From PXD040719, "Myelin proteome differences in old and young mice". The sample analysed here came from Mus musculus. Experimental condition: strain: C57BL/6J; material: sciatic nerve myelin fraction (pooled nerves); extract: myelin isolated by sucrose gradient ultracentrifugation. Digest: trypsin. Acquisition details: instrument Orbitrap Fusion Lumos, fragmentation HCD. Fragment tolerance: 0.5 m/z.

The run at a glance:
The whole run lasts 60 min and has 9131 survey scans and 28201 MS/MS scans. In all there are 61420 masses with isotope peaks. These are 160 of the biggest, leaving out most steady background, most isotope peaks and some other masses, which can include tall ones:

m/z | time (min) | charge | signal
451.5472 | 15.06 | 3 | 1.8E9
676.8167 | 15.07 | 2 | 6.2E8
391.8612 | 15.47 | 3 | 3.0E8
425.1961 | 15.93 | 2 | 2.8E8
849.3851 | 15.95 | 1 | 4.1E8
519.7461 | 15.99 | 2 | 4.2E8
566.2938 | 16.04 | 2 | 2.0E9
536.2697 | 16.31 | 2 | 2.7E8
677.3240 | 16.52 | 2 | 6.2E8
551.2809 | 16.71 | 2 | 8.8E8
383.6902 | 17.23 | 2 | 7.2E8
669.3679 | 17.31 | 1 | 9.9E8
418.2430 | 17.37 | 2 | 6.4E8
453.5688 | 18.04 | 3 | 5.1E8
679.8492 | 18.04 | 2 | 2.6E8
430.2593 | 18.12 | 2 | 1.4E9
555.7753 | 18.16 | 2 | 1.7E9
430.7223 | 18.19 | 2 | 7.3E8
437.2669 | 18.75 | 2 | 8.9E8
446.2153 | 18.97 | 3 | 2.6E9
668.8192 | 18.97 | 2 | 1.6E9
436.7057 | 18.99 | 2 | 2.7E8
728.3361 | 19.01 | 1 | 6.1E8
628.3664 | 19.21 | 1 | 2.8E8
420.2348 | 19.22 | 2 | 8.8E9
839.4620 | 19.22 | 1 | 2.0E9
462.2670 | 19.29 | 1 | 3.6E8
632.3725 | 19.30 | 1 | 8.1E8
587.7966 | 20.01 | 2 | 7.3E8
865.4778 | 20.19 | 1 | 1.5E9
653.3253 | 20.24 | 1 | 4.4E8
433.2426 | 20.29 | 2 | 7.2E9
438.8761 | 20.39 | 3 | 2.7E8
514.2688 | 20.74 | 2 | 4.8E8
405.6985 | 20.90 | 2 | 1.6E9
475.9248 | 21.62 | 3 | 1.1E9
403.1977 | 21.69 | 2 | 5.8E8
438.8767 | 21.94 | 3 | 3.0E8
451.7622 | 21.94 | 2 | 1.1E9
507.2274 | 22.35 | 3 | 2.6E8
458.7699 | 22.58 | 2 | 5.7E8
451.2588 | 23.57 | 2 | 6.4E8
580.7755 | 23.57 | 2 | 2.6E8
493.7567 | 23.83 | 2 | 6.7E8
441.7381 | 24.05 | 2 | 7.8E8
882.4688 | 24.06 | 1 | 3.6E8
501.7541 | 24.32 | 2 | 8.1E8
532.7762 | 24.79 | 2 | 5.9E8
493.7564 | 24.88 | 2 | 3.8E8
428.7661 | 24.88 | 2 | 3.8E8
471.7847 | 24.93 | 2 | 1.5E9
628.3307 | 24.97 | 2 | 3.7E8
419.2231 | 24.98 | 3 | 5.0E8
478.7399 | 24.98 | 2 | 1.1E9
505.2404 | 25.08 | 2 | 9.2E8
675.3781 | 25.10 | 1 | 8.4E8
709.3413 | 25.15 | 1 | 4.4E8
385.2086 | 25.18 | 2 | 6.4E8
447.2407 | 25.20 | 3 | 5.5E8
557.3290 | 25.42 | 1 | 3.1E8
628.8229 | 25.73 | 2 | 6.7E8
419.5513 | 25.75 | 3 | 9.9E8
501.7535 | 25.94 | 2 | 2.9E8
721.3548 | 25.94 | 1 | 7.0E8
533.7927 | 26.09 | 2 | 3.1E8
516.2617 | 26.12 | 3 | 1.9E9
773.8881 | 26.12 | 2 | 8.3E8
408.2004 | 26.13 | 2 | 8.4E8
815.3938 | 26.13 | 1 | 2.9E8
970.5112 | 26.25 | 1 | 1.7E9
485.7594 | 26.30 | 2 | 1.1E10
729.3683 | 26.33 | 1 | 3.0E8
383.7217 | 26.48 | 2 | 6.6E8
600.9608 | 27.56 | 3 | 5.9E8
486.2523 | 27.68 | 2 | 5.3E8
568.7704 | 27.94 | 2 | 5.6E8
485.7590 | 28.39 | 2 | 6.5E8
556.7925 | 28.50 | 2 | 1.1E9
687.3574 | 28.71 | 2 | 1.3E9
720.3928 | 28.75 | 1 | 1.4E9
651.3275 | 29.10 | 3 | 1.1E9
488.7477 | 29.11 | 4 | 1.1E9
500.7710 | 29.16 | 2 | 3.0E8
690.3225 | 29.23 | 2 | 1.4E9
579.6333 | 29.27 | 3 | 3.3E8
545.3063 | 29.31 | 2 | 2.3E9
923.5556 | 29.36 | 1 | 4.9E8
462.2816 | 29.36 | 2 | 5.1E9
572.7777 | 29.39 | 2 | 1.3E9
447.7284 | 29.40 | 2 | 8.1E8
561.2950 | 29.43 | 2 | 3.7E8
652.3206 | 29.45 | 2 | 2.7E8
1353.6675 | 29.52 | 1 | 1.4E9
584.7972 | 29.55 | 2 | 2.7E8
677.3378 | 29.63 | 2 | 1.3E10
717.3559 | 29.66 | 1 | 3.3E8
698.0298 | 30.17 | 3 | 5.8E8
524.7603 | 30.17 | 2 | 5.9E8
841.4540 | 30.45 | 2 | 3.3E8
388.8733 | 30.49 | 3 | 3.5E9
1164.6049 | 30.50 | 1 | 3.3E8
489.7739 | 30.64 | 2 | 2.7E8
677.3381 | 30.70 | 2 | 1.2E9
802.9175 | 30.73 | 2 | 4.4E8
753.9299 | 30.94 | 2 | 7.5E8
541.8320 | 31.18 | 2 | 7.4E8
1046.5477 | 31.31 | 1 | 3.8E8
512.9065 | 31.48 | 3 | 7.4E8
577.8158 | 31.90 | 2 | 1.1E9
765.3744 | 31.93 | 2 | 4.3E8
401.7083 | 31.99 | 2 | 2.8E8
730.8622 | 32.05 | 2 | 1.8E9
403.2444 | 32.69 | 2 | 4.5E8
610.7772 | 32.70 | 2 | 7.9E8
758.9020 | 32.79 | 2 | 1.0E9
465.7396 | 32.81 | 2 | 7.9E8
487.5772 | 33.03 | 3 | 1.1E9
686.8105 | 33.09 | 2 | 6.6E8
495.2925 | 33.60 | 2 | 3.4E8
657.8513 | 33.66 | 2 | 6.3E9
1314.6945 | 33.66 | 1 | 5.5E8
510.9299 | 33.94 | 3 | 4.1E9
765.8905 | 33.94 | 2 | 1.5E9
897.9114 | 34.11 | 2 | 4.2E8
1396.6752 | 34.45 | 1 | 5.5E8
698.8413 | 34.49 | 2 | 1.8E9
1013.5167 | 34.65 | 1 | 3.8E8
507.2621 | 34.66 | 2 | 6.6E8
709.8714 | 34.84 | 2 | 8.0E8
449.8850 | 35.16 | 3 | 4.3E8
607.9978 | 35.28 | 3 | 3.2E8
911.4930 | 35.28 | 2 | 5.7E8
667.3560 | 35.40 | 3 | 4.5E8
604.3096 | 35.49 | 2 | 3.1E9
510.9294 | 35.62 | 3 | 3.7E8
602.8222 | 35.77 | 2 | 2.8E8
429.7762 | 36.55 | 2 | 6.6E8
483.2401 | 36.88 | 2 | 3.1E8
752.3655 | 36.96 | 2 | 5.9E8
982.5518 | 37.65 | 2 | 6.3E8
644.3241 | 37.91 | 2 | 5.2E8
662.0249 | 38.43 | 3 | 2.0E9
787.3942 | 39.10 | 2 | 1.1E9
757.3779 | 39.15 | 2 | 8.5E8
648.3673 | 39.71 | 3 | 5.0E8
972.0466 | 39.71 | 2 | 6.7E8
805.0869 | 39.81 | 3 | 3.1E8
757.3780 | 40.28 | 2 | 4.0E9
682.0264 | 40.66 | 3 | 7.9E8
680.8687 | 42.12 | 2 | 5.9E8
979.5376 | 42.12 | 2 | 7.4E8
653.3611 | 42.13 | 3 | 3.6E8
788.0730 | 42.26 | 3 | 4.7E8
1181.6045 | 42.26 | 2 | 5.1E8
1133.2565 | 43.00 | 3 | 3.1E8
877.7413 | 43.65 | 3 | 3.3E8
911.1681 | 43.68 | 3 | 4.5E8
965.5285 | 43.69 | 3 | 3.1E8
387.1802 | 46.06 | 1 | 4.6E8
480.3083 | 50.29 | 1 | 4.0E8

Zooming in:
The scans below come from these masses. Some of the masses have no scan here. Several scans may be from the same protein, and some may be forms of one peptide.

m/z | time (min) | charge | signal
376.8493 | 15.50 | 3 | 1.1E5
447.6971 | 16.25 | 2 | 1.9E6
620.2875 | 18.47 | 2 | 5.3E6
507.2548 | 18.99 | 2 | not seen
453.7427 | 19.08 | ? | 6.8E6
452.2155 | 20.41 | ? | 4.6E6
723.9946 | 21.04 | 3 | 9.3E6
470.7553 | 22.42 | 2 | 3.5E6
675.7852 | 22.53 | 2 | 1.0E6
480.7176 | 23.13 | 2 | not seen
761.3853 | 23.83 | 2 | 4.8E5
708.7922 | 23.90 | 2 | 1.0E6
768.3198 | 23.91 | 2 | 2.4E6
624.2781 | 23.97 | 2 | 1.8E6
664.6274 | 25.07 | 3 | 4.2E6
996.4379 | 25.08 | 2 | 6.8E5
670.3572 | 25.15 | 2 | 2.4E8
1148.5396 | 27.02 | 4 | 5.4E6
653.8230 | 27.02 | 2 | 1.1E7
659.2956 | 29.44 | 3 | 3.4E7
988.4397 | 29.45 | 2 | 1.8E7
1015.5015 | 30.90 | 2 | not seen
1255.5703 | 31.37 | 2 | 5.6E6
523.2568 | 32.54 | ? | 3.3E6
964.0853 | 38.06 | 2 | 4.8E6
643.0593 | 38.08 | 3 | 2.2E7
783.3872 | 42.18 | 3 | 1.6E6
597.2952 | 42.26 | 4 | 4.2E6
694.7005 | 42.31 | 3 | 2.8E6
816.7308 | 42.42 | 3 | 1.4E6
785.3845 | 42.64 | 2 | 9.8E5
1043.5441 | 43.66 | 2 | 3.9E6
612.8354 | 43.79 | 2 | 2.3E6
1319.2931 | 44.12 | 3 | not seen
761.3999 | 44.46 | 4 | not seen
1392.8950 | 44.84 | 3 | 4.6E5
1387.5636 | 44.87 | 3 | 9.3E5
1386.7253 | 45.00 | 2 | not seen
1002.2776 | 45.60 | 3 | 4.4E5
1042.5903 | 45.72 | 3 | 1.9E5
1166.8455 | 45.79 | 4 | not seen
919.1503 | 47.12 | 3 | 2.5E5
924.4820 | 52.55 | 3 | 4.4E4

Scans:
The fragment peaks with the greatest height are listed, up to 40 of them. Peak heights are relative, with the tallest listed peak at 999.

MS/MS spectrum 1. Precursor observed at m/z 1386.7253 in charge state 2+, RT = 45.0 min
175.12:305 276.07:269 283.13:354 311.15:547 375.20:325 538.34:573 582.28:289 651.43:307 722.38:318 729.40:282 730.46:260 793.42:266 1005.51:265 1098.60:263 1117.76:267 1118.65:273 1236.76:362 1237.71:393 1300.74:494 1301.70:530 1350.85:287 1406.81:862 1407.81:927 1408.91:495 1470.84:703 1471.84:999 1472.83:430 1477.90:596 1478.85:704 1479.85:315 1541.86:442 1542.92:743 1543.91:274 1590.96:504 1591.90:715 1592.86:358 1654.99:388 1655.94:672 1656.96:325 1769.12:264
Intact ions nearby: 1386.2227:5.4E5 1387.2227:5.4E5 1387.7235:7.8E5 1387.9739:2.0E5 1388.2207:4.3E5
Top hit: FYITGFFQILAGLCVM[Oxidation]SAAAIYTVR with an M+1 precursor (prob. 0.95)
Source protein: Peripheral myelin protein 22 (Pmp22, P16646)
Matched peaks:
- 175.12: y1
- 283.13: a2
- 311.15: b2
- 375.20: y3
- 538.34: y4
- 582.28: b5
- 651.43: y5
- 722.38: y6
- 729.40: b6
- 793.42: y7
- 1098.60: y10
- 1117.76: b9
- 1300.74: y12
- 1301.70: b11
- 1470.84: y14
- 1471.84: b13
- 1472.83: b13 M+1
- 1541.86: y15
- 1654.99: y16
- 1655.94: b15-H2O
- 1656.96: b15-H2O M+1

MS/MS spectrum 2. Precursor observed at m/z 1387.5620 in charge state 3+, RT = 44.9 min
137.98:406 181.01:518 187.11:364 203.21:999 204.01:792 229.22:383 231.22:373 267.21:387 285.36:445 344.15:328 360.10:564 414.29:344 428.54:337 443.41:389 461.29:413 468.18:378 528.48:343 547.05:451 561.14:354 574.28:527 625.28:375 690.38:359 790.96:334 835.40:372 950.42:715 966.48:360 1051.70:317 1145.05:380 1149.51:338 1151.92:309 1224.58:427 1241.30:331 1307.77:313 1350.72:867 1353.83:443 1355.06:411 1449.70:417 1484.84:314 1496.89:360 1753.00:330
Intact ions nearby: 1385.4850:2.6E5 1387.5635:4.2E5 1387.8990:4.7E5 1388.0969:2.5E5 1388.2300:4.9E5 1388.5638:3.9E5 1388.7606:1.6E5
Top hit: VMETLDEDGDGECDFQEFMAFVAMVTTACHEFFEHE with an M+1 precursor (prob. 0.90)
Source protein: Protein S100-B (S100b, P50114)
Matched peaks:
- 203.21: a2
- 231.22: b2
- 285.36: y2
- 360.10: b3
- 414.29: y3
- 461.29: b4
- 561.14: y4
- 574.28: b5
- 790.96: y13²⁺
- 1350.72: y11
- 1449.70: y12

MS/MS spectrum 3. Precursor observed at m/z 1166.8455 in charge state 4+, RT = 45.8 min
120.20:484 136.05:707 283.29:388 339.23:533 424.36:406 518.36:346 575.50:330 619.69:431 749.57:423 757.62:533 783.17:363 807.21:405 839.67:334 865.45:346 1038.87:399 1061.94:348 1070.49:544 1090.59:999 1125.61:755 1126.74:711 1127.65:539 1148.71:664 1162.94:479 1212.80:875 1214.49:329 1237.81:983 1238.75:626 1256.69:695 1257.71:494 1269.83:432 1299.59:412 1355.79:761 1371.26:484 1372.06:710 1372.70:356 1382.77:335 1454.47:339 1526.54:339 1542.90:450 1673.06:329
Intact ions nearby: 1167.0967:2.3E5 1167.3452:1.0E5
Top hit: TGTSWAFILLFYLVFYGFLTAMFSLTMWVMLQTVSDHTPK with an M+1 precursor (prob. 0.90)
Source protein: Sodium/potassium-transporting ATPase subunit beta-2 (Atp1b2, P14231)
Matched peaks:
- 120.20: imm. F
- 136.05: imm. Y
- 1090.59: b10
- 1125.61: y10
- 1212.80: y21²⁺
- 1237.81: b11
- 1238.75: b11 M+1
- 1256.69: y11
- 1257.71: y11 M+1
- 1355.79: y12
- 1371.26: y24²⁺
- 1382.77: b12-H2O
- 1526.54: y26²⁺
- 1673.06: y14

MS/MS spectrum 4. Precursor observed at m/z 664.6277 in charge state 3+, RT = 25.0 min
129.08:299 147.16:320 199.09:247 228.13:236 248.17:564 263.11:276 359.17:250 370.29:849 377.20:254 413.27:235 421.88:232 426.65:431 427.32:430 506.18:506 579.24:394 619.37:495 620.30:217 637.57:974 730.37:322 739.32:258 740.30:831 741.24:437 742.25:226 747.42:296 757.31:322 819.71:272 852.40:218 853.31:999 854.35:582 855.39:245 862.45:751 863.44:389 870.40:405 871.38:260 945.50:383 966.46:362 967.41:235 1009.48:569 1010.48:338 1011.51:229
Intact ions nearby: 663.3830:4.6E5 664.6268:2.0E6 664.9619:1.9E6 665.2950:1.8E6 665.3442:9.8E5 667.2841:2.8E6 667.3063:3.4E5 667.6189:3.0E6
Top hit: QSDCHGEIIM[Oxidation]DQLEETK (prob. 0.99)
Source protein: CD59A glycoprotein (Cd59a, O55186)
Matched peaks:
- 129.08: y1-H2O
- 147.16: y1
- 199.09: b2-NH3
- 248.17: y2
- 359.17: y3-H2O
- 377.20: y3
- 506.18: y4
- 619.37: y5
- 620.30: y5 M+1
- 739.32: b7-H2O
- 740.30: b7-NH3
- 741.24: b7-NH3 M+1
- 747.42: y6
- 757.31: b7
- 852.40: b8-H2O
- 862.45: y7
- 863.44: y7 M+1
- 870.40: b8
- 871.38: b8 M+1
- 1009.48: y8
- 1010.48: y8 M+1

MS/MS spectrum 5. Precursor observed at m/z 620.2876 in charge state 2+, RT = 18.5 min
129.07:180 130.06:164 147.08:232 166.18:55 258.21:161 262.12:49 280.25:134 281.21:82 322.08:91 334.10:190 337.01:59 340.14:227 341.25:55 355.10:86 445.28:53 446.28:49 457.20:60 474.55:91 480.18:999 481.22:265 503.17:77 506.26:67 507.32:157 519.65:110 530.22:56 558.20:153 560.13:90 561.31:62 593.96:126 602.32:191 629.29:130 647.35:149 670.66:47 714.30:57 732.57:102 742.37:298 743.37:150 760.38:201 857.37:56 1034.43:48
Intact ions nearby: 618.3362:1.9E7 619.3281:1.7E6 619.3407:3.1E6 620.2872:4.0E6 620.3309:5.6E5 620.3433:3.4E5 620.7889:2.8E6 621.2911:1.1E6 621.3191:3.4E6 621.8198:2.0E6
Top hit: EELGEAMSAFR (prob. 0.80)
Source protein: U8 snoRNA-decapping enzyme (Nudt16, Q6P3D0), if the peptide is right
Matched peaks:
- 322.08: y2
- 355.10: b3-NH3
- 480.18: y4
- 481.22: y4 M+1
- 530.22: a5
- 558.20: b5
- 629.29: b6
- 742.37: b7-H2O
- 743.37: b7-H2O M+1
- 760.38: b7

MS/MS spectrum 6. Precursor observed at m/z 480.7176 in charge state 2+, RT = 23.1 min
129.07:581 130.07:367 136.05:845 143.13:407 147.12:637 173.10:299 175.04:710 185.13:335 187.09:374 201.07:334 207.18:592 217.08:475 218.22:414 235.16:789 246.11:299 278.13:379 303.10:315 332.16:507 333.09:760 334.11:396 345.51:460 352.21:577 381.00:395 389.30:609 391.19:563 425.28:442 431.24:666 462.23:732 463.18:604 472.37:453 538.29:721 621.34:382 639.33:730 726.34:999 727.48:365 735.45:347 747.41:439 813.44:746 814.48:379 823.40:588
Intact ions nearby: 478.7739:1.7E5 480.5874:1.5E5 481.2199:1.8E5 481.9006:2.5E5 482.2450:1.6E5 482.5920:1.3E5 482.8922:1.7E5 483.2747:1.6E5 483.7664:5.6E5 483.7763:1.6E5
Top hit: M[Oxidation]SSTFICR (prob. 0.99)
Source protein: Gap junction gamma-3 protein (Gjc3, Q921C1)
Matched peaks:
- 175.04: y1
- 207.18: a2
- 217.08: b2-H2O
- 235.16: b2
- 278.13: y2
- 391.19: y3
- 538.29: y4
- 639.33: y5
- 726.34: y6
- 727.48: y6 M+1
- 813.44: y7
- 814.48: y7 M+1

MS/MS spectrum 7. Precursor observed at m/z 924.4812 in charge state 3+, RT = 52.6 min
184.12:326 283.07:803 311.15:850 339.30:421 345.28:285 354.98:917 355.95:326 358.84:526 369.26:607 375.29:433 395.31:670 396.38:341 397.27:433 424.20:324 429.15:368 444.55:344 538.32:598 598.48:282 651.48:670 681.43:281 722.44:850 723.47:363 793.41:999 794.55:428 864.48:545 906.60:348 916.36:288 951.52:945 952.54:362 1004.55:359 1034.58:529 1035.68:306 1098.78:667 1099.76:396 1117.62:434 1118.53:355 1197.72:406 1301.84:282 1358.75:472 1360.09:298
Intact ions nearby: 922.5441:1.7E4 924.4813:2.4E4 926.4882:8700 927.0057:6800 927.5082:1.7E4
Top hit: FYITGFFQILAGLCVM[Oxidation]SAAAIYTVR (prob. 0.99)
Source protein: Peripheral myelin protein 22 (Pmp22, P16646)
Matched peaks:
- 311.15: b2
- 375.29: y3
- 397.27: y7²⁺
- 424.20: b3
- 538.32: y4
- 651.48: y5
- 722.44: y6
- 723.47: y6 M+1
- 793.41: y7
- 794.55: y7 M+1
- 864.48: y8
- 951.52: y9
- 952.54: y9 M+1
- 1004.55: b8
- 1098.78: y10
- 1099.76: y10 M+1
- 1117.62: b9 or b21²⁺
- 1197.72: y11
- 1301.84: b11
- 1358.75: b12

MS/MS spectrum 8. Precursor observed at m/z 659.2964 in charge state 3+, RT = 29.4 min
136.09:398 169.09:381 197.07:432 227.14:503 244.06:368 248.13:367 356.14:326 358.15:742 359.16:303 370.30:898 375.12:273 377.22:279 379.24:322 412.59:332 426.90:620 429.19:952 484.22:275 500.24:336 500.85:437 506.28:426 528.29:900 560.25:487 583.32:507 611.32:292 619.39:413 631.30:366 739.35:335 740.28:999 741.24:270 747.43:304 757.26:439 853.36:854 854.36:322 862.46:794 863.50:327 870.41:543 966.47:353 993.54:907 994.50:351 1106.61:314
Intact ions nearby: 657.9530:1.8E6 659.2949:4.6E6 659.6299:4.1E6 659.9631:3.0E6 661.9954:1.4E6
Compared with scan 4, this peptide measures about 15.99 Da lighter. The peaks in common include scan 4's b7, b8, y2, y3, y4, y5, y6 and y7. Shifted by that mass: scan 4's y8 to 993.54.
Top hit: QSDCHGEIIMDQLEETK (prob. 0.98)
Source protein: CD59A glycoprotein (Cd59a, O55186)
Matched peaks:
- 248.13: y2
- 377.22: y3
- 379.24: b7²⁺
- 506.28: y4
- 611.32: b6-NH3 or y16-NH3³⁺
- 619.39: y5
- 740.28: b7-NH3
- 741.24: b7-NH3 M+1
- 747.43: y6
- 757.26: b7
- 862.46: y7
- 863.50: y7 M+1
- 870.41: b8
- 993.54: y8
- 994.50: y8 M+1
- 1106.61: y9

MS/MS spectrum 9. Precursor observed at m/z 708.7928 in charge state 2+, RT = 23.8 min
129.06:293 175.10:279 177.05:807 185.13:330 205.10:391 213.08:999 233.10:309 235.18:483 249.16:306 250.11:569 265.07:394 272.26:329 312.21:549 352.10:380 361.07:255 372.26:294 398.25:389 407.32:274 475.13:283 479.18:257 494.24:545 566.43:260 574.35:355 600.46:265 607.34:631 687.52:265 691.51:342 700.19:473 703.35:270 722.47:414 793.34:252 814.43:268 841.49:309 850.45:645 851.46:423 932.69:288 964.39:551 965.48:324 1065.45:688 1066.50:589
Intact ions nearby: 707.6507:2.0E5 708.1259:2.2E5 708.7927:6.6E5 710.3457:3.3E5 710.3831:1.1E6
Top hit: GFM[Oxidation]TNGADIDECK (prob. 0.99)
Source protein: Fibrillin-1 (Fbn1, Q61554)
Matched peaks:
- 129.06: y1-H2O
- 177.05: a2
- 205.10: b2
- 250.11: y2
- 352.10: b3
- 361.07: y3-H2O
- 494.24: y4
- 607.34: y5
- 722.47: y6
- 793.34: y7
- 850.45: y8
- 851.46: y8 M+1
- 964.39: y9
- 965.48: y9 M+1
- 1065.45: y10
- 1066.50: y10 M+1

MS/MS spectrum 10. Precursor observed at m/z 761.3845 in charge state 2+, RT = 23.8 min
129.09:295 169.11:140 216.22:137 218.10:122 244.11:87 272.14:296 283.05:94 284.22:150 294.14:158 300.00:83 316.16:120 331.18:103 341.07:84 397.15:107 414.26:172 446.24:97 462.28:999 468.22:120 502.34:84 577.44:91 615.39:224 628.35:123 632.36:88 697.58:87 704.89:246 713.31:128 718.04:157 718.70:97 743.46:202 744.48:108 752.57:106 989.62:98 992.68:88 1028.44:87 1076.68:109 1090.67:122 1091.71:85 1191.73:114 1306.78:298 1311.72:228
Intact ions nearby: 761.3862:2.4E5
Top hit: SKDTTDELSVVEAK (prob. 0.99)
Source protein: Gap junction gamma-3 protein (Gjc3, Q921C1)
Matched peaks:
- 216.22: b2
- 331.18: b3
- 414.26: b4-H2O
- 446.24: y4
- 615.39: y6-NH3
- 632.36: y6
- 718.04: y13²⁺
- 752.57: parent-H2O²⁺
- 989.62: y9
- 1076.68: b10
- 1090.67: y10
- 1091.71: y10 M+1
- 1191.73: y11
- 1306.78: y12

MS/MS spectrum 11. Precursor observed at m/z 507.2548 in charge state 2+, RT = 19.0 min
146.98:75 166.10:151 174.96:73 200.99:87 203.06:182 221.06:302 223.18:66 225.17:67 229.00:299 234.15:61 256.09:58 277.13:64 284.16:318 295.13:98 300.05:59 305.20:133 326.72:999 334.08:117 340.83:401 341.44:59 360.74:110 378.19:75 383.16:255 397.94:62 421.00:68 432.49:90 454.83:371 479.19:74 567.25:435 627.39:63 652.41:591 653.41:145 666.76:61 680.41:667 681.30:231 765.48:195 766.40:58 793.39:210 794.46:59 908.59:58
Top hit: unknown

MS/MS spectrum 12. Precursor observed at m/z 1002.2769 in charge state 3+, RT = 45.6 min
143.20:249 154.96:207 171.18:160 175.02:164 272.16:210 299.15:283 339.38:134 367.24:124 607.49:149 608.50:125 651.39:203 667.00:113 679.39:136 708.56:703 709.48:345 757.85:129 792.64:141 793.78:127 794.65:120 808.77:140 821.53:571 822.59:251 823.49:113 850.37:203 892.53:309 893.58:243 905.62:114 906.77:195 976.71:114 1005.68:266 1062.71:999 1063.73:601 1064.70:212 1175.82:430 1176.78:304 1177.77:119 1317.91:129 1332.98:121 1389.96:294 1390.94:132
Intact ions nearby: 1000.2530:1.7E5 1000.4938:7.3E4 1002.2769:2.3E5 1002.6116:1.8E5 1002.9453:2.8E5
Top hit: GIQPSPVLLASLGVGLLTLLGLALGTYLVR (prob. 0.99)
Source protein: NADH-cytochrome b5 reductase 1 (Cyb5r1, Q9DB73)
Matched peaks:
- 143.20: a2
- 171.18: b2
- 299.15: b3
- 651.39: y5
- 667.00: b14²⁺
- 679.39: b7
- 708.56: y6
- 709.48: y6 M+1
- 792.64: b8
- 808.77: y15²⁺ or b17²⁺
- 821.53: y7
- 822.59: y7 M+1
- 850.37: b18-H2O²⁺
- 892.53: y8
- 905.62: b9
- 906.77: b19-H2O²⁺ or y18-NH3²⁺
- 976.71: b10
- 1005.68: y9
- 1062.71: y10
- 1175.82: y11
- 1332.98: b14
- 1389.96: y13
- 1390.94: y13 M+1

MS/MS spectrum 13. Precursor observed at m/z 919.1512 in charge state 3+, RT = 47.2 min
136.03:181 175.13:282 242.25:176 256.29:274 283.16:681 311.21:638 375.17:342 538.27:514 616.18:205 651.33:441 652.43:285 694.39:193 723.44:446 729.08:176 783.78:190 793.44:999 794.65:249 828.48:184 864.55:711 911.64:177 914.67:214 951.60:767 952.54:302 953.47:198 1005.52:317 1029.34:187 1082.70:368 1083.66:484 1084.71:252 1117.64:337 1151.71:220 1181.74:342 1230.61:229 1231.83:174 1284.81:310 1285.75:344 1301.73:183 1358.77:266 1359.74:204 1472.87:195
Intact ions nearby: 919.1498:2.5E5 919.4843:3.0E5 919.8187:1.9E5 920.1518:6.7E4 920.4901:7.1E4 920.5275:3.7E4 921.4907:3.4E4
Against scan 7, this peptide measures about 15.99 Da lighter. The peaks in common include that scan's b11, b12, y3, y4, y5, y7, y8 and y9. Shifted by that mass: scan 7's y10 to 1082.70, y11 to 1181.74.
Top hit: FYITGFFQILAGLCVMSAAAIYTVR (prob. 0.99)
Source protein: Peripheral myelin protein 22 (Pmp22, P16646)
Matched peaks:
- 136.03: imm. Y
- 175.13: y1
- 256.29: y2-H2O
- 283.16: a2
- 311.21: b2
- 375.17: y3
- 538.27: y4
- 616.18: b10²⁺
- 651.33: y5
- 793.44: y7
- 828.48: b15-H2O²⁺
- 864.55: y8
- 951.60: y9
- 952.54: y9 M+1
- 1082.70: y10
- 1117.64: b9
- 1181.74: y11
- 1230.61: b10
- 1284.81: y12
- 1301.73: b11
- 1358.77: b12
- 1359.74: b12 M+1

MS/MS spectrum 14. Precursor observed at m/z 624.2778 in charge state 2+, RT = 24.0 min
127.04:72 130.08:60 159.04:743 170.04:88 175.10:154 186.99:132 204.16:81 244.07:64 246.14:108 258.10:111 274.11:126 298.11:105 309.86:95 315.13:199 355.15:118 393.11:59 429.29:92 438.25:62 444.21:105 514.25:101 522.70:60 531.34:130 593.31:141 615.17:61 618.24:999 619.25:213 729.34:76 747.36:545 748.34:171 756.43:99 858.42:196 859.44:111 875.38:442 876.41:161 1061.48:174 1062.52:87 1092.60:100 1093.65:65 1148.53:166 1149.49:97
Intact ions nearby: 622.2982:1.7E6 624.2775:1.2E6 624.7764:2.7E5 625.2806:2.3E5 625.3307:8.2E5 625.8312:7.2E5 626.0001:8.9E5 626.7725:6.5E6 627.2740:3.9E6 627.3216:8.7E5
Top hit: VSWQEPQCDR (prob. 0.99)
Source protein: Integrin beta-4 (Itgb4, A2A863)
Matched peaks:
- 175.10: y1
- 186.99: b2
- 309.86: y5²⁺
- 355.15: b3-H2O
- 393.11: y3
- 429.29: y7-H2O²⁺
- 438.25: y7²⁺
- 531.34: y8²⁺
- 615.17: parent-H2O²⁺
- 618.24: y5
- 619.25: y5 M+1
- 729.34: y6-H2O
- 747.36: y6
- 748.34: y6 M+1
- 858.42: y7-NH3
- 859.44: y7-NH3 M+1
- 875.38: y7
- 876.41: y7 M+1
- 1061.48: y8
- 1062.52: y8 M+1
- 1148.53: y9
- 1149.49: y9 M+1

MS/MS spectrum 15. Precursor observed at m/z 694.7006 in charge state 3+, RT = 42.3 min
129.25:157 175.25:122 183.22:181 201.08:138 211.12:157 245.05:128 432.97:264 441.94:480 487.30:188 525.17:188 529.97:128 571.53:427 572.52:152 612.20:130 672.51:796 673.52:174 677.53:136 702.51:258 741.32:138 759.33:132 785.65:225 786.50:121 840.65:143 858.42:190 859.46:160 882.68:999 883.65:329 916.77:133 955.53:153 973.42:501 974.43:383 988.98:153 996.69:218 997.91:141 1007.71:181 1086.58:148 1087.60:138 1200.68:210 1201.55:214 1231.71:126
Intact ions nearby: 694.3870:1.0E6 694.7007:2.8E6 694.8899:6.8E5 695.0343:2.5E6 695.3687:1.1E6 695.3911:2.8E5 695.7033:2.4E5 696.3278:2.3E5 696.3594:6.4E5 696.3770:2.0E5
Top hit: EEHESFVDINPLTGIILR (prob. 0.99)
Source protein: Lysosome membrane protein 2 (Scarb2, O35114)
Matched peaks:
- 175.25: y1
- 441.94: y8²⁺
- 487.30: b8²⁺
- 525.17: b4
- 571.53: y5
- 572.52: y5 M+1
- 612.20: b5
- 672.51: y6
- 673.52: y6 M+1
- 741.32: b6-H2O
- 759.33: b6
- 785.65: y7
- 786.50: y7 M+1
- 858.42: b7
- 882.68: y8
- 883.65: y8 M+1
- 955.53: b8-H2O
- 973.42: b8
- 974.43: b8 M+1
- 996.69: y9
- 1086.58: b9
- 1200.68: b10

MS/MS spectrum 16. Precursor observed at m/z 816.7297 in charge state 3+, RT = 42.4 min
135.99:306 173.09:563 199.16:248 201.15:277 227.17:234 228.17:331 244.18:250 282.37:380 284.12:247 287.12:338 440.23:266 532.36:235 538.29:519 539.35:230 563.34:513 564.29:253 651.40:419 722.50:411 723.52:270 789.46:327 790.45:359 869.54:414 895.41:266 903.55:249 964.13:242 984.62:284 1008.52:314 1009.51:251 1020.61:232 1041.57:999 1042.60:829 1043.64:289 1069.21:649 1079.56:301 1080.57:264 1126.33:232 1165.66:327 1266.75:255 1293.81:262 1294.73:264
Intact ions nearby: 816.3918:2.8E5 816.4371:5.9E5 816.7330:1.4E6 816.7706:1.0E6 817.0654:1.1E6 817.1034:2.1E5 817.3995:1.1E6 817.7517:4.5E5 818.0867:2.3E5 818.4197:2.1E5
Top hit: no peptide assigned

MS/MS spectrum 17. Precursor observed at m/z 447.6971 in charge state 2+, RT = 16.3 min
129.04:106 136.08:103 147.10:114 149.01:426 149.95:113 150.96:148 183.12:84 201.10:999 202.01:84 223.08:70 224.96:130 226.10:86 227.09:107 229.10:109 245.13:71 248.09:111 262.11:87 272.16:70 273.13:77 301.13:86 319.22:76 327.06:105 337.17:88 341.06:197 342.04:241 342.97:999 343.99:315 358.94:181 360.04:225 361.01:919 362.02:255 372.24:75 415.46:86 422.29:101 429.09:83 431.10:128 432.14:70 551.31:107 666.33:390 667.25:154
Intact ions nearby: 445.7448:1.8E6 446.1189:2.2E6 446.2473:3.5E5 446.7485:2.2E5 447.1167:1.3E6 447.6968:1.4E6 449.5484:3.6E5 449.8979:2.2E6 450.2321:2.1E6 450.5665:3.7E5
Top hit: DLDECATK (prob. 0.99)
Source protein: Fibrillin-1 (Fbn1, Q61554)
Matched peaks:
- 129.04: y1-H2O
- 147.10: y1
- 201.10: a2
- 229.10: b2
- 248.09: y2
- 301.13: y3-H2O
- 319.22: y3
- 422.29: y4
- 551.31: y5
- 666.33: y6
- 667.25: y6 M+1

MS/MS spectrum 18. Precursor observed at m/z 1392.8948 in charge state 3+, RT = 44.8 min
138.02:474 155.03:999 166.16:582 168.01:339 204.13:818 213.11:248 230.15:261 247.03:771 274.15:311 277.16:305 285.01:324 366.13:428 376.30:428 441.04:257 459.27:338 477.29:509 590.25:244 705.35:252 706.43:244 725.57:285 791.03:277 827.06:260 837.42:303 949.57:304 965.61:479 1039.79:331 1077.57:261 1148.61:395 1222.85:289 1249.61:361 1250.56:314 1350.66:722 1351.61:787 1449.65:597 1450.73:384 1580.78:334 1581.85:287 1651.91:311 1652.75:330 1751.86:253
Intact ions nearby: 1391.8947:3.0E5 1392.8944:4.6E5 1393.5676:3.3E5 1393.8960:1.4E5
Top hit: VM[Oxidation]ETLDEDGDGECDFQEFMAFVAMVTTACHEFFEHE with an M+1 precursor (prob. 0.90)
Source protein: Protein S100-B (S100b, P50114)
Matched peaks:
- 376.30: b3
- 459.27: b4-H2O
- 477.29: b4
- 590.25: b5
- 705.35: b6
- 725.57: y12²⁺
- 791.03: y13²⁺
- 837.42: y6
- 949.57: b8 or y16²⁺
- 965.61: b17²⁺
- 1077.57: y8
- 1148.61: y9
- 1249.61: y10
- 1250.56: y10 M+1
- 1350.66: y11
- 1449.65: y12
- 1450.73: y12 M+1
- 1580.78: y13
- 1581.85: y13 M+1
- 1651.91: y14
- 1652.75: y14 M+1

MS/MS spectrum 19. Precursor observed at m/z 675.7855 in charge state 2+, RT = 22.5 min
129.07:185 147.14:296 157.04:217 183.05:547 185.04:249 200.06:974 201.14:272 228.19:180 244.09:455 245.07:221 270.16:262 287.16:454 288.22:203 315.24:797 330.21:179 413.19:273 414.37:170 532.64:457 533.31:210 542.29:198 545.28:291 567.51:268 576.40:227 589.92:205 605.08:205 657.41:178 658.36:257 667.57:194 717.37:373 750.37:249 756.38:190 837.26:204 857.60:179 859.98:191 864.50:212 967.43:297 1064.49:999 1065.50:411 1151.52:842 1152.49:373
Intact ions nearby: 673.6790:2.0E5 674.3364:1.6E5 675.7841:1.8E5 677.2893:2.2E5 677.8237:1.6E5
Top hit: AQSPCFGDDDPAK (prob. 0.99)
Source protein: Secernin-1 (Scrn1, Q9CZC8)
Matched peaks:
- 129.07: y1-H2O
- 147.14: y1
- 183.05: b2-NH3
- 200.06: b2
- 270.16: b3-NH3
- 287.16: b3
- 315.24: y3
- 413.19: y4-NH3
- 532.64: y10²⁺
- 545.28: y5
- 576.40: y11²⁺
- 717.37: y7
- 864.50: y8
- 967.43: y9
- 1064.49: y10
- 1065.50: y10 M+1
- 1151.52: y11
- 1152.49: y11 M+1

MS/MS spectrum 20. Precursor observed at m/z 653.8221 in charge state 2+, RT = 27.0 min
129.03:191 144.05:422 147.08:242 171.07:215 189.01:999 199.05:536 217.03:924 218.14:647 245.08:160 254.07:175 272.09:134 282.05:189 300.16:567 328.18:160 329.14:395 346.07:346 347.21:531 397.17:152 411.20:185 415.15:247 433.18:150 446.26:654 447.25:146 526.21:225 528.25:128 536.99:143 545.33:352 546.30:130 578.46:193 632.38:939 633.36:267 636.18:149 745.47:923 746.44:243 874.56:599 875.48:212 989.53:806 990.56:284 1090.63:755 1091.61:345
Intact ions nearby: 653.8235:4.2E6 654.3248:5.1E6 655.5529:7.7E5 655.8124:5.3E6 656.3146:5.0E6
Compared with scan 10, the neutral mass is about 215.12 Da lighter. Recurring here: scan 10's y4, y6, y9 and y10.
Top hit: DTTDELSVVEAK (prob. 0.99)
Source protein: Gap junction gamma-3 protein (Gjc3, Q921C1)
Matched peaks:
- 129.03: y1-H2O
- 147.08: y1
- 189.01: a2
- 199.05: b2-H2O
- 217.03: b2
- 300.16: b3-H2O
- 347.21: y3
- 415.15: b4-H2O
- 433.18: b4
- 446.26: y4
- 447.25: y4 M+1
- 528.25: y5-NH3
- 536.99: y10-H2O²⁺
- 545.33: y5
- 546.30: y5 M+1
- 632.38: y6
- 633.36: y6 M+1
- 745.47: y7
- 746.44: y7 M+1
- 874.56: y8
- 875.48: y8 M+1
- 989.53: y9
- 990.56: y9 M+1
- 1090.63: y10
- 1091.61: y10 M+1

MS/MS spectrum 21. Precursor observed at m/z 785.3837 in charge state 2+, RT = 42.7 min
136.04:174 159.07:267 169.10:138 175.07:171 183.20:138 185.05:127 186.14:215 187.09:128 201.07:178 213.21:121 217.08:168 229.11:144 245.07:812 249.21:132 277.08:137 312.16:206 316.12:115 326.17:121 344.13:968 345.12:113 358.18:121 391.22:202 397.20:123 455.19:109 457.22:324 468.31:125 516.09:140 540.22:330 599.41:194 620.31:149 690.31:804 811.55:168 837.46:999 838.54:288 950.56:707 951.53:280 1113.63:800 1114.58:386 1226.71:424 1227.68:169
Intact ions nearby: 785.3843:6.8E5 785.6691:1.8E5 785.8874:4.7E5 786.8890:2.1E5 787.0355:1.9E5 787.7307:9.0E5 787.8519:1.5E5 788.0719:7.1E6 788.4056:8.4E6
Top hit: DEVLYLFPSDLCR (prob. 0.99)
Source protein: Lysosome membrane protein 2 (Scarb2, O35114)
Matched peaks:
- 136.04: imm. Y
- 175.07: y1
- 217.08: a2
- 245.07: b2
- 316.12: a3
- 326.17: b3-H2O
- 344.13: b3
- 391.22: y3
- 457.22: b4
- 620.31: b5
- 690.31: y6
- 837.46: y7
- 838.54: y7 M+1
- 950.56: y8
- 951.53: y8 M+1
- 1113.63: y9
- 1114.58: y9 M+1
- 1226.71: y10
- 1227.68: y10 M+1

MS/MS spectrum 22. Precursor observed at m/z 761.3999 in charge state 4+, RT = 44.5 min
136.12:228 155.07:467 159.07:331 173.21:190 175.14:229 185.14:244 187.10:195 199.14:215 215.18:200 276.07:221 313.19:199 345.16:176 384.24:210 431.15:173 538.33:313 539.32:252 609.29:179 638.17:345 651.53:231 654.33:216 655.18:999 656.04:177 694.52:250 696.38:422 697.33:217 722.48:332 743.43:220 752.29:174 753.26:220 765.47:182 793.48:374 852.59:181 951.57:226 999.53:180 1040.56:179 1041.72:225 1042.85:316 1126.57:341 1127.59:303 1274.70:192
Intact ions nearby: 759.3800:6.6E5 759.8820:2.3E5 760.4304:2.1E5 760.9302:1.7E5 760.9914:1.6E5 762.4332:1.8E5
Top hit: GGRFYITGFFQILAGLCVM[Oxidation]SAAAIYTVR with an M+1 precursor (prob. 0.90)
Source protein: Peripheral myelin protein 22 (Pmp22, P16646)
Matched peaks:
- 136.12: imm. Y
- 175.14: y1
- 538.33: y4
- 638.17: b11²⁺
- 651.53: y5
- 694.52: b12²⁺ or b6
- 722.48: y6
- 793.48: y7
- 852.59: b8
- 951.57: y9
- 999.53: b9
- 1274.70: b11

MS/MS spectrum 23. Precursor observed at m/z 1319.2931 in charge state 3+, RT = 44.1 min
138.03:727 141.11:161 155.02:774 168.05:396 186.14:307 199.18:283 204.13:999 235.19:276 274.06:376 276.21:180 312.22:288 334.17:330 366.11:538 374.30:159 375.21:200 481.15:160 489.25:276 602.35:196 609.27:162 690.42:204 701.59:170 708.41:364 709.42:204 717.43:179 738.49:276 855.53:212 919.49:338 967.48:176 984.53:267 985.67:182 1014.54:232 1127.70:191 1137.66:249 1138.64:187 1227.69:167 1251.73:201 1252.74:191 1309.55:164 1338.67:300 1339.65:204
Top hit: SFVFQVFEPLESPVDLYILMDFSNSMSDDLDNLK with an M+1 precursor (prob. 0.70) / SFVFQVFEPLESPVDLYILMDFSN[Deamidated]SMSDDLDNLK (prob. 0.15)
Source protein: Integrin beta-4 (Itgb4, A2A863)
Matched peaks under the best match:
- 235.19: b2
- 334.17: b3
- 374.30: y3
- 489.25: y4
- 602.35: y5
- 609.27: b5
- 690.42: b6-H2O
- 708.41: b6
- 709.42: b6 M+1
- 717.43: y6
- 855.53: b7
- 919.49: y8
- 967.48: b8-NH3
- 984.53: b8
- 985.67: b8 M+1
- 1137.66: y10
- 1138.64: y10 M+1
- 1251.73: y11
- 1252.74: y11 M+1
- 1309.55: b22²⁺
- 1338.67: y12
- 1339.65: y12 M+1

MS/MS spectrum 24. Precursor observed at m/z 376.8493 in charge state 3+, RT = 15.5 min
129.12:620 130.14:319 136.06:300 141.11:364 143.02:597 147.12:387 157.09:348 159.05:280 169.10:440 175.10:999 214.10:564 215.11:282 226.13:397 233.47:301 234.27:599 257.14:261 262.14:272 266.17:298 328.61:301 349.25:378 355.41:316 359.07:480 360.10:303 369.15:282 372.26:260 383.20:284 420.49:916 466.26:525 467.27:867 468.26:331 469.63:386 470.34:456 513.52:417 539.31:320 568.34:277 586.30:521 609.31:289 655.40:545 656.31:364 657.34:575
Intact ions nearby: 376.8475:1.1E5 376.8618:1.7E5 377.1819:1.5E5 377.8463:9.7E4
Top hit: unassigned

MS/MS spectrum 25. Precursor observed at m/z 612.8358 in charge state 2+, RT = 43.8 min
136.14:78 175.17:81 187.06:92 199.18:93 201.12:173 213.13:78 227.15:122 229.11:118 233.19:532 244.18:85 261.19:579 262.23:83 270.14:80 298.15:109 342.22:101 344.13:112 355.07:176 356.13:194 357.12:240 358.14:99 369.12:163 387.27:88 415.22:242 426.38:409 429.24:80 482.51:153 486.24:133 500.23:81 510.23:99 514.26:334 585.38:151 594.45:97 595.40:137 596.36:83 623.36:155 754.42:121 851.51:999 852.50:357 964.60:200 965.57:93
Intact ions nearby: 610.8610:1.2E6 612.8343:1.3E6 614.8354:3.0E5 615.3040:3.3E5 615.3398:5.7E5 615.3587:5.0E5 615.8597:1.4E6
Top hit: FLLPMLMGFR (prob. 0.99)
Source protein: Gap junction gamma-3 protein (Gjc3, Q921C1)
Matched peaks:
- 175.17: y1
- 233.19: a2
- 244.18: b2-NH3
- 261.19: b2
- 426.38: y7²⁺
- 510.23: y4
- 623.36: y5
- 754.42: y6
- 851.51: y7
- 852.50: y7 M+1
- 964.60: y8
- 965.57: y8 M+1

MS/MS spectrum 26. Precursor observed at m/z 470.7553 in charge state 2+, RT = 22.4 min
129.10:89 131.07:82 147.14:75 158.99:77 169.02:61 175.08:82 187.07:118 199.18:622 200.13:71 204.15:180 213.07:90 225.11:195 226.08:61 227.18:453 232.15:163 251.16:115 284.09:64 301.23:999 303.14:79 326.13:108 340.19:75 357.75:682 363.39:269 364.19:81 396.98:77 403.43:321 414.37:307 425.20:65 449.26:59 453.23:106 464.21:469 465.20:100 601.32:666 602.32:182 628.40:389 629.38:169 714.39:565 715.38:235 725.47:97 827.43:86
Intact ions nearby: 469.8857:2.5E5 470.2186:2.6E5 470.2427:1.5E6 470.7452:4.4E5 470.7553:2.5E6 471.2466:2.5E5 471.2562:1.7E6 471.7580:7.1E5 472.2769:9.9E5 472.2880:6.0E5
Top hit: LLLHCEGR (prob. 0.99)
Source protein: Cell adhesion molecule 3 (Cadm3, Q99N28)
Matched peaks:
- 175.08: y1
- 199.18: a2
- 227.18: b2
- 232.15: y2
- 301.23: y5²⁺
- 340.19: b3
- 357.75: y6²⁺
- 414.37: y7²⁺
- 449.26: a4
- 464.21: y4
- 465.20: y4 M+1
- 601.32: y5
- 602.32: y5 M+1
- 714.39: y6
- 715.38: y6 M+1
- 827.43: y7

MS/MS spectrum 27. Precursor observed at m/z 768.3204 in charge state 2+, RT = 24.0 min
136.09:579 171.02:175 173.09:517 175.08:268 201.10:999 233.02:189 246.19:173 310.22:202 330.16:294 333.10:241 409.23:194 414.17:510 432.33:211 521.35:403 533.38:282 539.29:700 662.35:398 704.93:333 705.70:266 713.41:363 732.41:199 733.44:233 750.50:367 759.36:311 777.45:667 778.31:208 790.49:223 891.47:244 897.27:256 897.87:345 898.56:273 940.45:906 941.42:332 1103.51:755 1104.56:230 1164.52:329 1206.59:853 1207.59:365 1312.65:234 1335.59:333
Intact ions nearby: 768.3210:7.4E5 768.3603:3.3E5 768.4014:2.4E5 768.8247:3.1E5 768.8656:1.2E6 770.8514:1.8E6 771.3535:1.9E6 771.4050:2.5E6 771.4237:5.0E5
Top hit: AEECYYDETVASR (prob. 0.99)
Source protein: Laminin subunit alpha-2 (Lama2, Q60675)
Matched peaks:
- 136.09: imm. Y
- 173.09: a2
- 175.08: y1
- 201.10: b2
- 330.16: b3
- 333.10: y3
- 432.33: y4
- 533.38: y5
- 662.35: y6
- 759.36: parent-H2O²⁺
- 777.45: y7
- 778.31: y7 M+1
- 940.45: y8
- 941.42: y8 M+1
- 1103.51: y9
- 1104.56: y9 M+1
- 1206.59: y10
- 1207.59: y10 M+1
- 1335.59: y11

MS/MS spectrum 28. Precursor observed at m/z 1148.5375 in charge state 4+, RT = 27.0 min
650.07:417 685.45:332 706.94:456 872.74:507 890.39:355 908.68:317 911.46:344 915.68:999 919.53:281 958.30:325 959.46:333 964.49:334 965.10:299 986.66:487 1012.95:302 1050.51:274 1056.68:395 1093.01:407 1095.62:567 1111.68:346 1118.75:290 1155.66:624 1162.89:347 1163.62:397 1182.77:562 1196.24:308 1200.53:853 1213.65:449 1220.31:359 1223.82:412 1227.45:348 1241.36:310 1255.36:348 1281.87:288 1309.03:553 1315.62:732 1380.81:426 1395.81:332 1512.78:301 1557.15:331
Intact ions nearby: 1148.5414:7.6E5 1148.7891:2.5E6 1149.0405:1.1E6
Top hit: unidentified

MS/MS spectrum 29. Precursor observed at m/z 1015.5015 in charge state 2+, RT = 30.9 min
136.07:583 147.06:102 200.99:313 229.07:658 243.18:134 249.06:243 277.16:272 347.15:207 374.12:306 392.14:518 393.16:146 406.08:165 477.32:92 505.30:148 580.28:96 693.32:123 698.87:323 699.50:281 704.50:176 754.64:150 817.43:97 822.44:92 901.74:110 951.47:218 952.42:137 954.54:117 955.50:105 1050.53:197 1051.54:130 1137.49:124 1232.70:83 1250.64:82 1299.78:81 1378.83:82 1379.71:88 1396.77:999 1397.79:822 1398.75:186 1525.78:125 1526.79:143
Top hit: EVYLEPSEEHIEEVSLK (prob. 0.99)
Source protein: Laminin subunit alpha-2 (Lama2, Q60675)
Matched peaks:
- 136.07: imm. Y
- 147.06: y1
- 200.99: a2
- 229.07: b2
- 243.18: y2-NH3
- 347.15: y3
- 374.12: b3-H2O
- 392.14: b3
- 393.16: b3 M+1
- 477.32: a4
- 505.30: b4
- 698.87: y12²⁺
- 704.50: y6
- 754.64: y13-H2O²⁺
- 817.43: y7
- 901.74: y15²⁺
- 951.47: y16²⁺
- 954.54: y8
- 1299.78: y11
- 1378.83: y12-H2O
- 1379.71: y12-NH3
- 1396.77: y12
- 1397.79: y12 M+1
- 1525.78: y13
- 1526.79: y13 M+1

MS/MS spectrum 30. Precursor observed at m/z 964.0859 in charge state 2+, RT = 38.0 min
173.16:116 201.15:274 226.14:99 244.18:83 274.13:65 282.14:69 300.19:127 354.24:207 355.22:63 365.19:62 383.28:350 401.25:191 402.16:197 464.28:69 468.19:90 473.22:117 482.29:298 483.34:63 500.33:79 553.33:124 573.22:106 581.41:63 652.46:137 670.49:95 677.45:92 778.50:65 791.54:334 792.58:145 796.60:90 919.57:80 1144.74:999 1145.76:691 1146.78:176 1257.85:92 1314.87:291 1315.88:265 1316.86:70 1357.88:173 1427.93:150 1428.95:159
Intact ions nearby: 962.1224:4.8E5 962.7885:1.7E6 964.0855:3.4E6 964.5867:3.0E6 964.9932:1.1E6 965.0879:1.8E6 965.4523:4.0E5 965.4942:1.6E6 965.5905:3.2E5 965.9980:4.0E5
Top hit: SLVTVLGIPQKPIITGYK (prob. 0.99)
Source protein: Cell adhesion molecule 3 (Cadm3, Q99N28)
Matched peaks:
- 173.16: a2
- 201.15: b2
- 282.14: b3-H2O
- 300.19: b3
- 383.28: b4-H2O
- 401.25: b4
- 468.19: y4
- 482.29: b5-H2O
- 500.33: b5
- 573.22: y10²⁺
- 581.41: y5
- 652.46: b7-H2O
- 670.49: b7
- 677.45: y6-NH3
- 791.54: y7
- 792.58: y7 M+1
- 919.57: y8
- 1144.74: y10
- 1145.76: y10 M+1
- 1257.85: y11
- 1314.87: y12
- 1315.88: y12 M+1
- 1427.93: y13
- 1428.95: y13 M+1

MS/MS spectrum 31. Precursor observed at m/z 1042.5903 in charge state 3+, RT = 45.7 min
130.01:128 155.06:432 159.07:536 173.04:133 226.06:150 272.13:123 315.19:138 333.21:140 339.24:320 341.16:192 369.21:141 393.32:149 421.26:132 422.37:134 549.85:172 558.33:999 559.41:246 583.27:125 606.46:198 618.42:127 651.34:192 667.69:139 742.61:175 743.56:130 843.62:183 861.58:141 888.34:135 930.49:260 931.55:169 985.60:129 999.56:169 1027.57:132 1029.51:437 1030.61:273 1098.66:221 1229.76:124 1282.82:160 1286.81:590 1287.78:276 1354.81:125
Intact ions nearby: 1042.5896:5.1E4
Top hit: ANAGLQLLGFILASLGWIGSIVSTALPQWK with an M+1 precursor (prob. 0.90)
Source protein: Claudin-1 (Cldn1, O88551)
Matched peaks:
- 159.07: imm. W
- 315.19: y2-H2O
- 333.21: y2
- 422.37: y7²⁺
- 549.85: b11²⁺
- 558.33: y4
- 559.41: y4 M+1
- 606.46: b12²⁺ or y11-H2O²⁺
- 651.34: b7-NH3
- 843.62: y7
- 930.49: y8
- 931.55: y8 M+1
- 985.60: b10
- 1029.51: y9
- 1030.61: y9 M+1
- 1098.66: b11
- 1229.76: y11
- 1282.82: b13
- 1286.81: y12
- 1287.78: y12 M+1

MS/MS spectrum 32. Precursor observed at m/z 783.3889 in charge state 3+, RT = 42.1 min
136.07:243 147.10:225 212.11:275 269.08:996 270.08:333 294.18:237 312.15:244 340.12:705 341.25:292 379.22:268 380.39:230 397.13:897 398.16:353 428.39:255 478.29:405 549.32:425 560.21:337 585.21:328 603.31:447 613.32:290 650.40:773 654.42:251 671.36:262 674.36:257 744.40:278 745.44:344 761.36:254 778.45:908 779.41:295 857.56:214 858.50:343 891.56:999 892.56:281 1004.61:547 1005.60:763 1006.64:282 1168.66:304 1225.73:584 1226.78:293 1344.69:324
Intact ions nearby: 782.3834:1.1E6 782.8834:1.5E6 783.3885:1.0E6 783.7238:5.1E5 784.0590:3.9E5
Top hit: ISGNLDAPEGGFDAILQTAVCTR (prob. 0.90)
Source protein: Integrin beta-4 (Itgb4, A2A863)
Matched peaks:
- 379.22: y3
- 478.29: y4
- 549.32: y5
- 650.40: y6
- 654.42: b7-NH3
- 671.36: b7
- 761.36: y7-NH3
- 778.45: y7
- 779.41: y7 M+1
- 891.56: y8
- 892.56: y8 M+1
- 1004.61: y9
- 1344.69: b14

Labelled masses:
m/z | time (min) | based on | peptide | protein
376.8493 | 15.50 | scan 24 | unassigned | -
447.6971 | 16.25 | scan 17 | DLDECATK | Fbn1
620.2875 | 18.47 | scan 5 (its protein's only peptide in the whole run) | EELGEAMSAFR (uncertain) | Nudt16, if the peptide is right (rests on one peptide)
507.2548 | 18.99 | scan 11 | unassigned | -
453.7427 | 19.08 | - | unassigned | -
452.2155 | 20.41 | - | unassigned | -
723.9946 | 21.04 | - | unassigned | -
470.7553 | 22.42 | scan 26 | LLLHCEGR | Cadm3
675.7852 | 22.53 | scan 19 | AQSPCFGDDDPAK | Scrn1
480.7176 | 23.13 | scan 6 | M[Oxidation]SSTFICR | Gjc3
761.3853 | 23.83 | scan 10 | SKDTTDELSVVEAK | Gjc3
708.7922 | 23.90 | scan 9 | GFM[Oxidation]TNGADIDECK | Fbn1
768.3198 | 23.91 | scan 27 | AEECYYDETVASR | Lama2
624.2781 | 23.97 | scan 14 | VSWQEPQCDR | Itgb4
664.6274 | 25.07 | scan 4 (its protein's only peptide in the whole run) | QSDCHGEIIM[Oxidation]DQLEETK | Cd59a (rests on one peptide)
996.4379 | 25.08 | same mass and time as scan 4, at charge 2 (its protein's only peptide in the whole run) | QSDCHGEIIM[Oxidation]DQLEETK | Cd59a (rests on one peptide)
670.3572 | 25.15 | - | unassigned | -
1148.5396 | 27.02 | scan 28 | unassigned | -
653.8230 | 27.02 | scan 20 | DTTDELSVVEAK | Gjc3
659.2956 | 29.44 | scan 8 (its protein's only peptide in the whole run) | QSDCHGEIIMDQLEETK | Cd59a (rests on one peptide)
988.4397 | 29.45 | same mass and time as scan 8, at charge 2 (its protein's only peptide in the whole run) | QSDCHGEIIMDQLEETK | Cd59a (rests on one peptide)
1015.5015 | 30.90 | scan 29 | EVYLEPSEEHIEEVSLK | Lama2
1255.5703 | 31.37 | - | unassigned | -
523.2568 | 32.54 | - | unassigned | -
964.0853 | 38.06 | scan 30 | SLVTVLGIPQKPIITGYK | Cadm3
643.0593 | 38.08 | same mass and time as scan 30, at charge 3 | SLVTVLGIPQKPIITGYK | Cadm3
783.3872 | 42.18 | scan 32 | ISGNLDAPEGGFDAILQTAVCTR | Itgb4
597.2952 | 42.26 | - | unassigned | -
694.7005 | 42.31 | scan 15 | EEHESFVDINPLTGIILR | Scarb2
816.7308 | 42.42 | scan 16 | unassigned | -
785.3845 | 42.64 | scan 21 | DEVLYLFPSDLCR | Scarb2
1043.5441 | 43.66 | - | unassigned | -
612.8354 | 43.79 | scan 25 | FLLPMLMGFR | Gjc3
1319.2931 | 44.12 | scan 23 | SFVFQVFEPLESPVDLYILMDFSNSMSDDLDNLK with an M+1 precursor (modification uncertain) | Itgb4
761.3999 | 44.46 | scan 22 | GGRFYITGFFQILAGLCVM[Oxidation]SAAAIYTVR with an M+1 precursor | Pmp22
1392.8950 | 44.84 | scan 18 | VM[Oxidation]ETLDEDGDGECDFQEFMAFVAMVTTACHEFFEHE with an M+1 precursor | S100b
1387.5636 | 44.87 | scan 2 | VMETLDEDGDGECDFQEFMAFVAMVTTACHEFFEHE with an M+1 precursor | S100b
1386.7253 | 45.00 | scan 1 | FYITGFFQILAGLCVM[Oxidation]SAAAIYTVR with an M+1 precursor | Pmp22
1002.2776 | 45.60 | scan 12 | GIQPSPVLLASLGVGLLTLLGLALGTYLVR | Cyb5r1
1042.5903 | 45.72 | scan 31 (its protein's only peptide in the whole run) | ANAGLQLLGFILASLGWIGSIVSTALPQWK with an M+1 precursor | Cldn1 (rests on one peptide)
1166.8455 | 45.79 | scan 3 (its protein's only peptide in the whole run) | TGTSWAFILLFYLVFYGFLTAMFSLTMWVMLQTVSDHTPK with an M+1 precursor | Atp1b2 (rests on one peptide)
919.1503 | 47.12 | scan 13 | FYITGFFQILAGLCVMSAAAIYTVR | Pmp22
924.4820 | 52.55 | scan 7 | FYITGFFQILAGLCVM[Oxidation]SAAAIYTVR | Pmp22

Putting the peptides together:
- Scans 1, 7, 13 and 22: 2 peptides of Peripheral myelin protein 22 (Pmp22, P16646). These scans cover residues 93-120 of its 161 residues.
- Scans 6, 10, 20 and 25: 4 peptides of Gap junction gamma-3 protein (Gjc3, Q921C1). These scans cover residues 34-43, 175-182 and 253-266 of its 269 residues.
- Scans 9 and 17: 2 peptides of Fibrillin-1 (Fbn1, Q61554). These scans cover residues 2397-2409 and 2487-2494 of its 2873 residues.
- Scans 14, 23 and 32: 3 peptides of Integrin beta-4 (Itgb4, A2A863). These scans cover residues 118-151, 226-248 and 1542-1551 of its 1818 residues.
- Scans 15 and 21: 2 peptides of Lysosome membrane protein 2 (Scarb2, O35114). These scans cover residues 263-275 and 361-378 of its 478 residues.
- Scans 26 and 30: 2 peptides of Cell adhesion molecule 3 (Cadm3, Q99N28). These scans cover residues 120-137 and 248-255 of its 396 residues.
- Scans 27 and 29: 2 peptides of Laminin subunit alpha-2 (Lama2, Q60675). These scans cover residues 346-358 and 636-652 of its 3118 residues.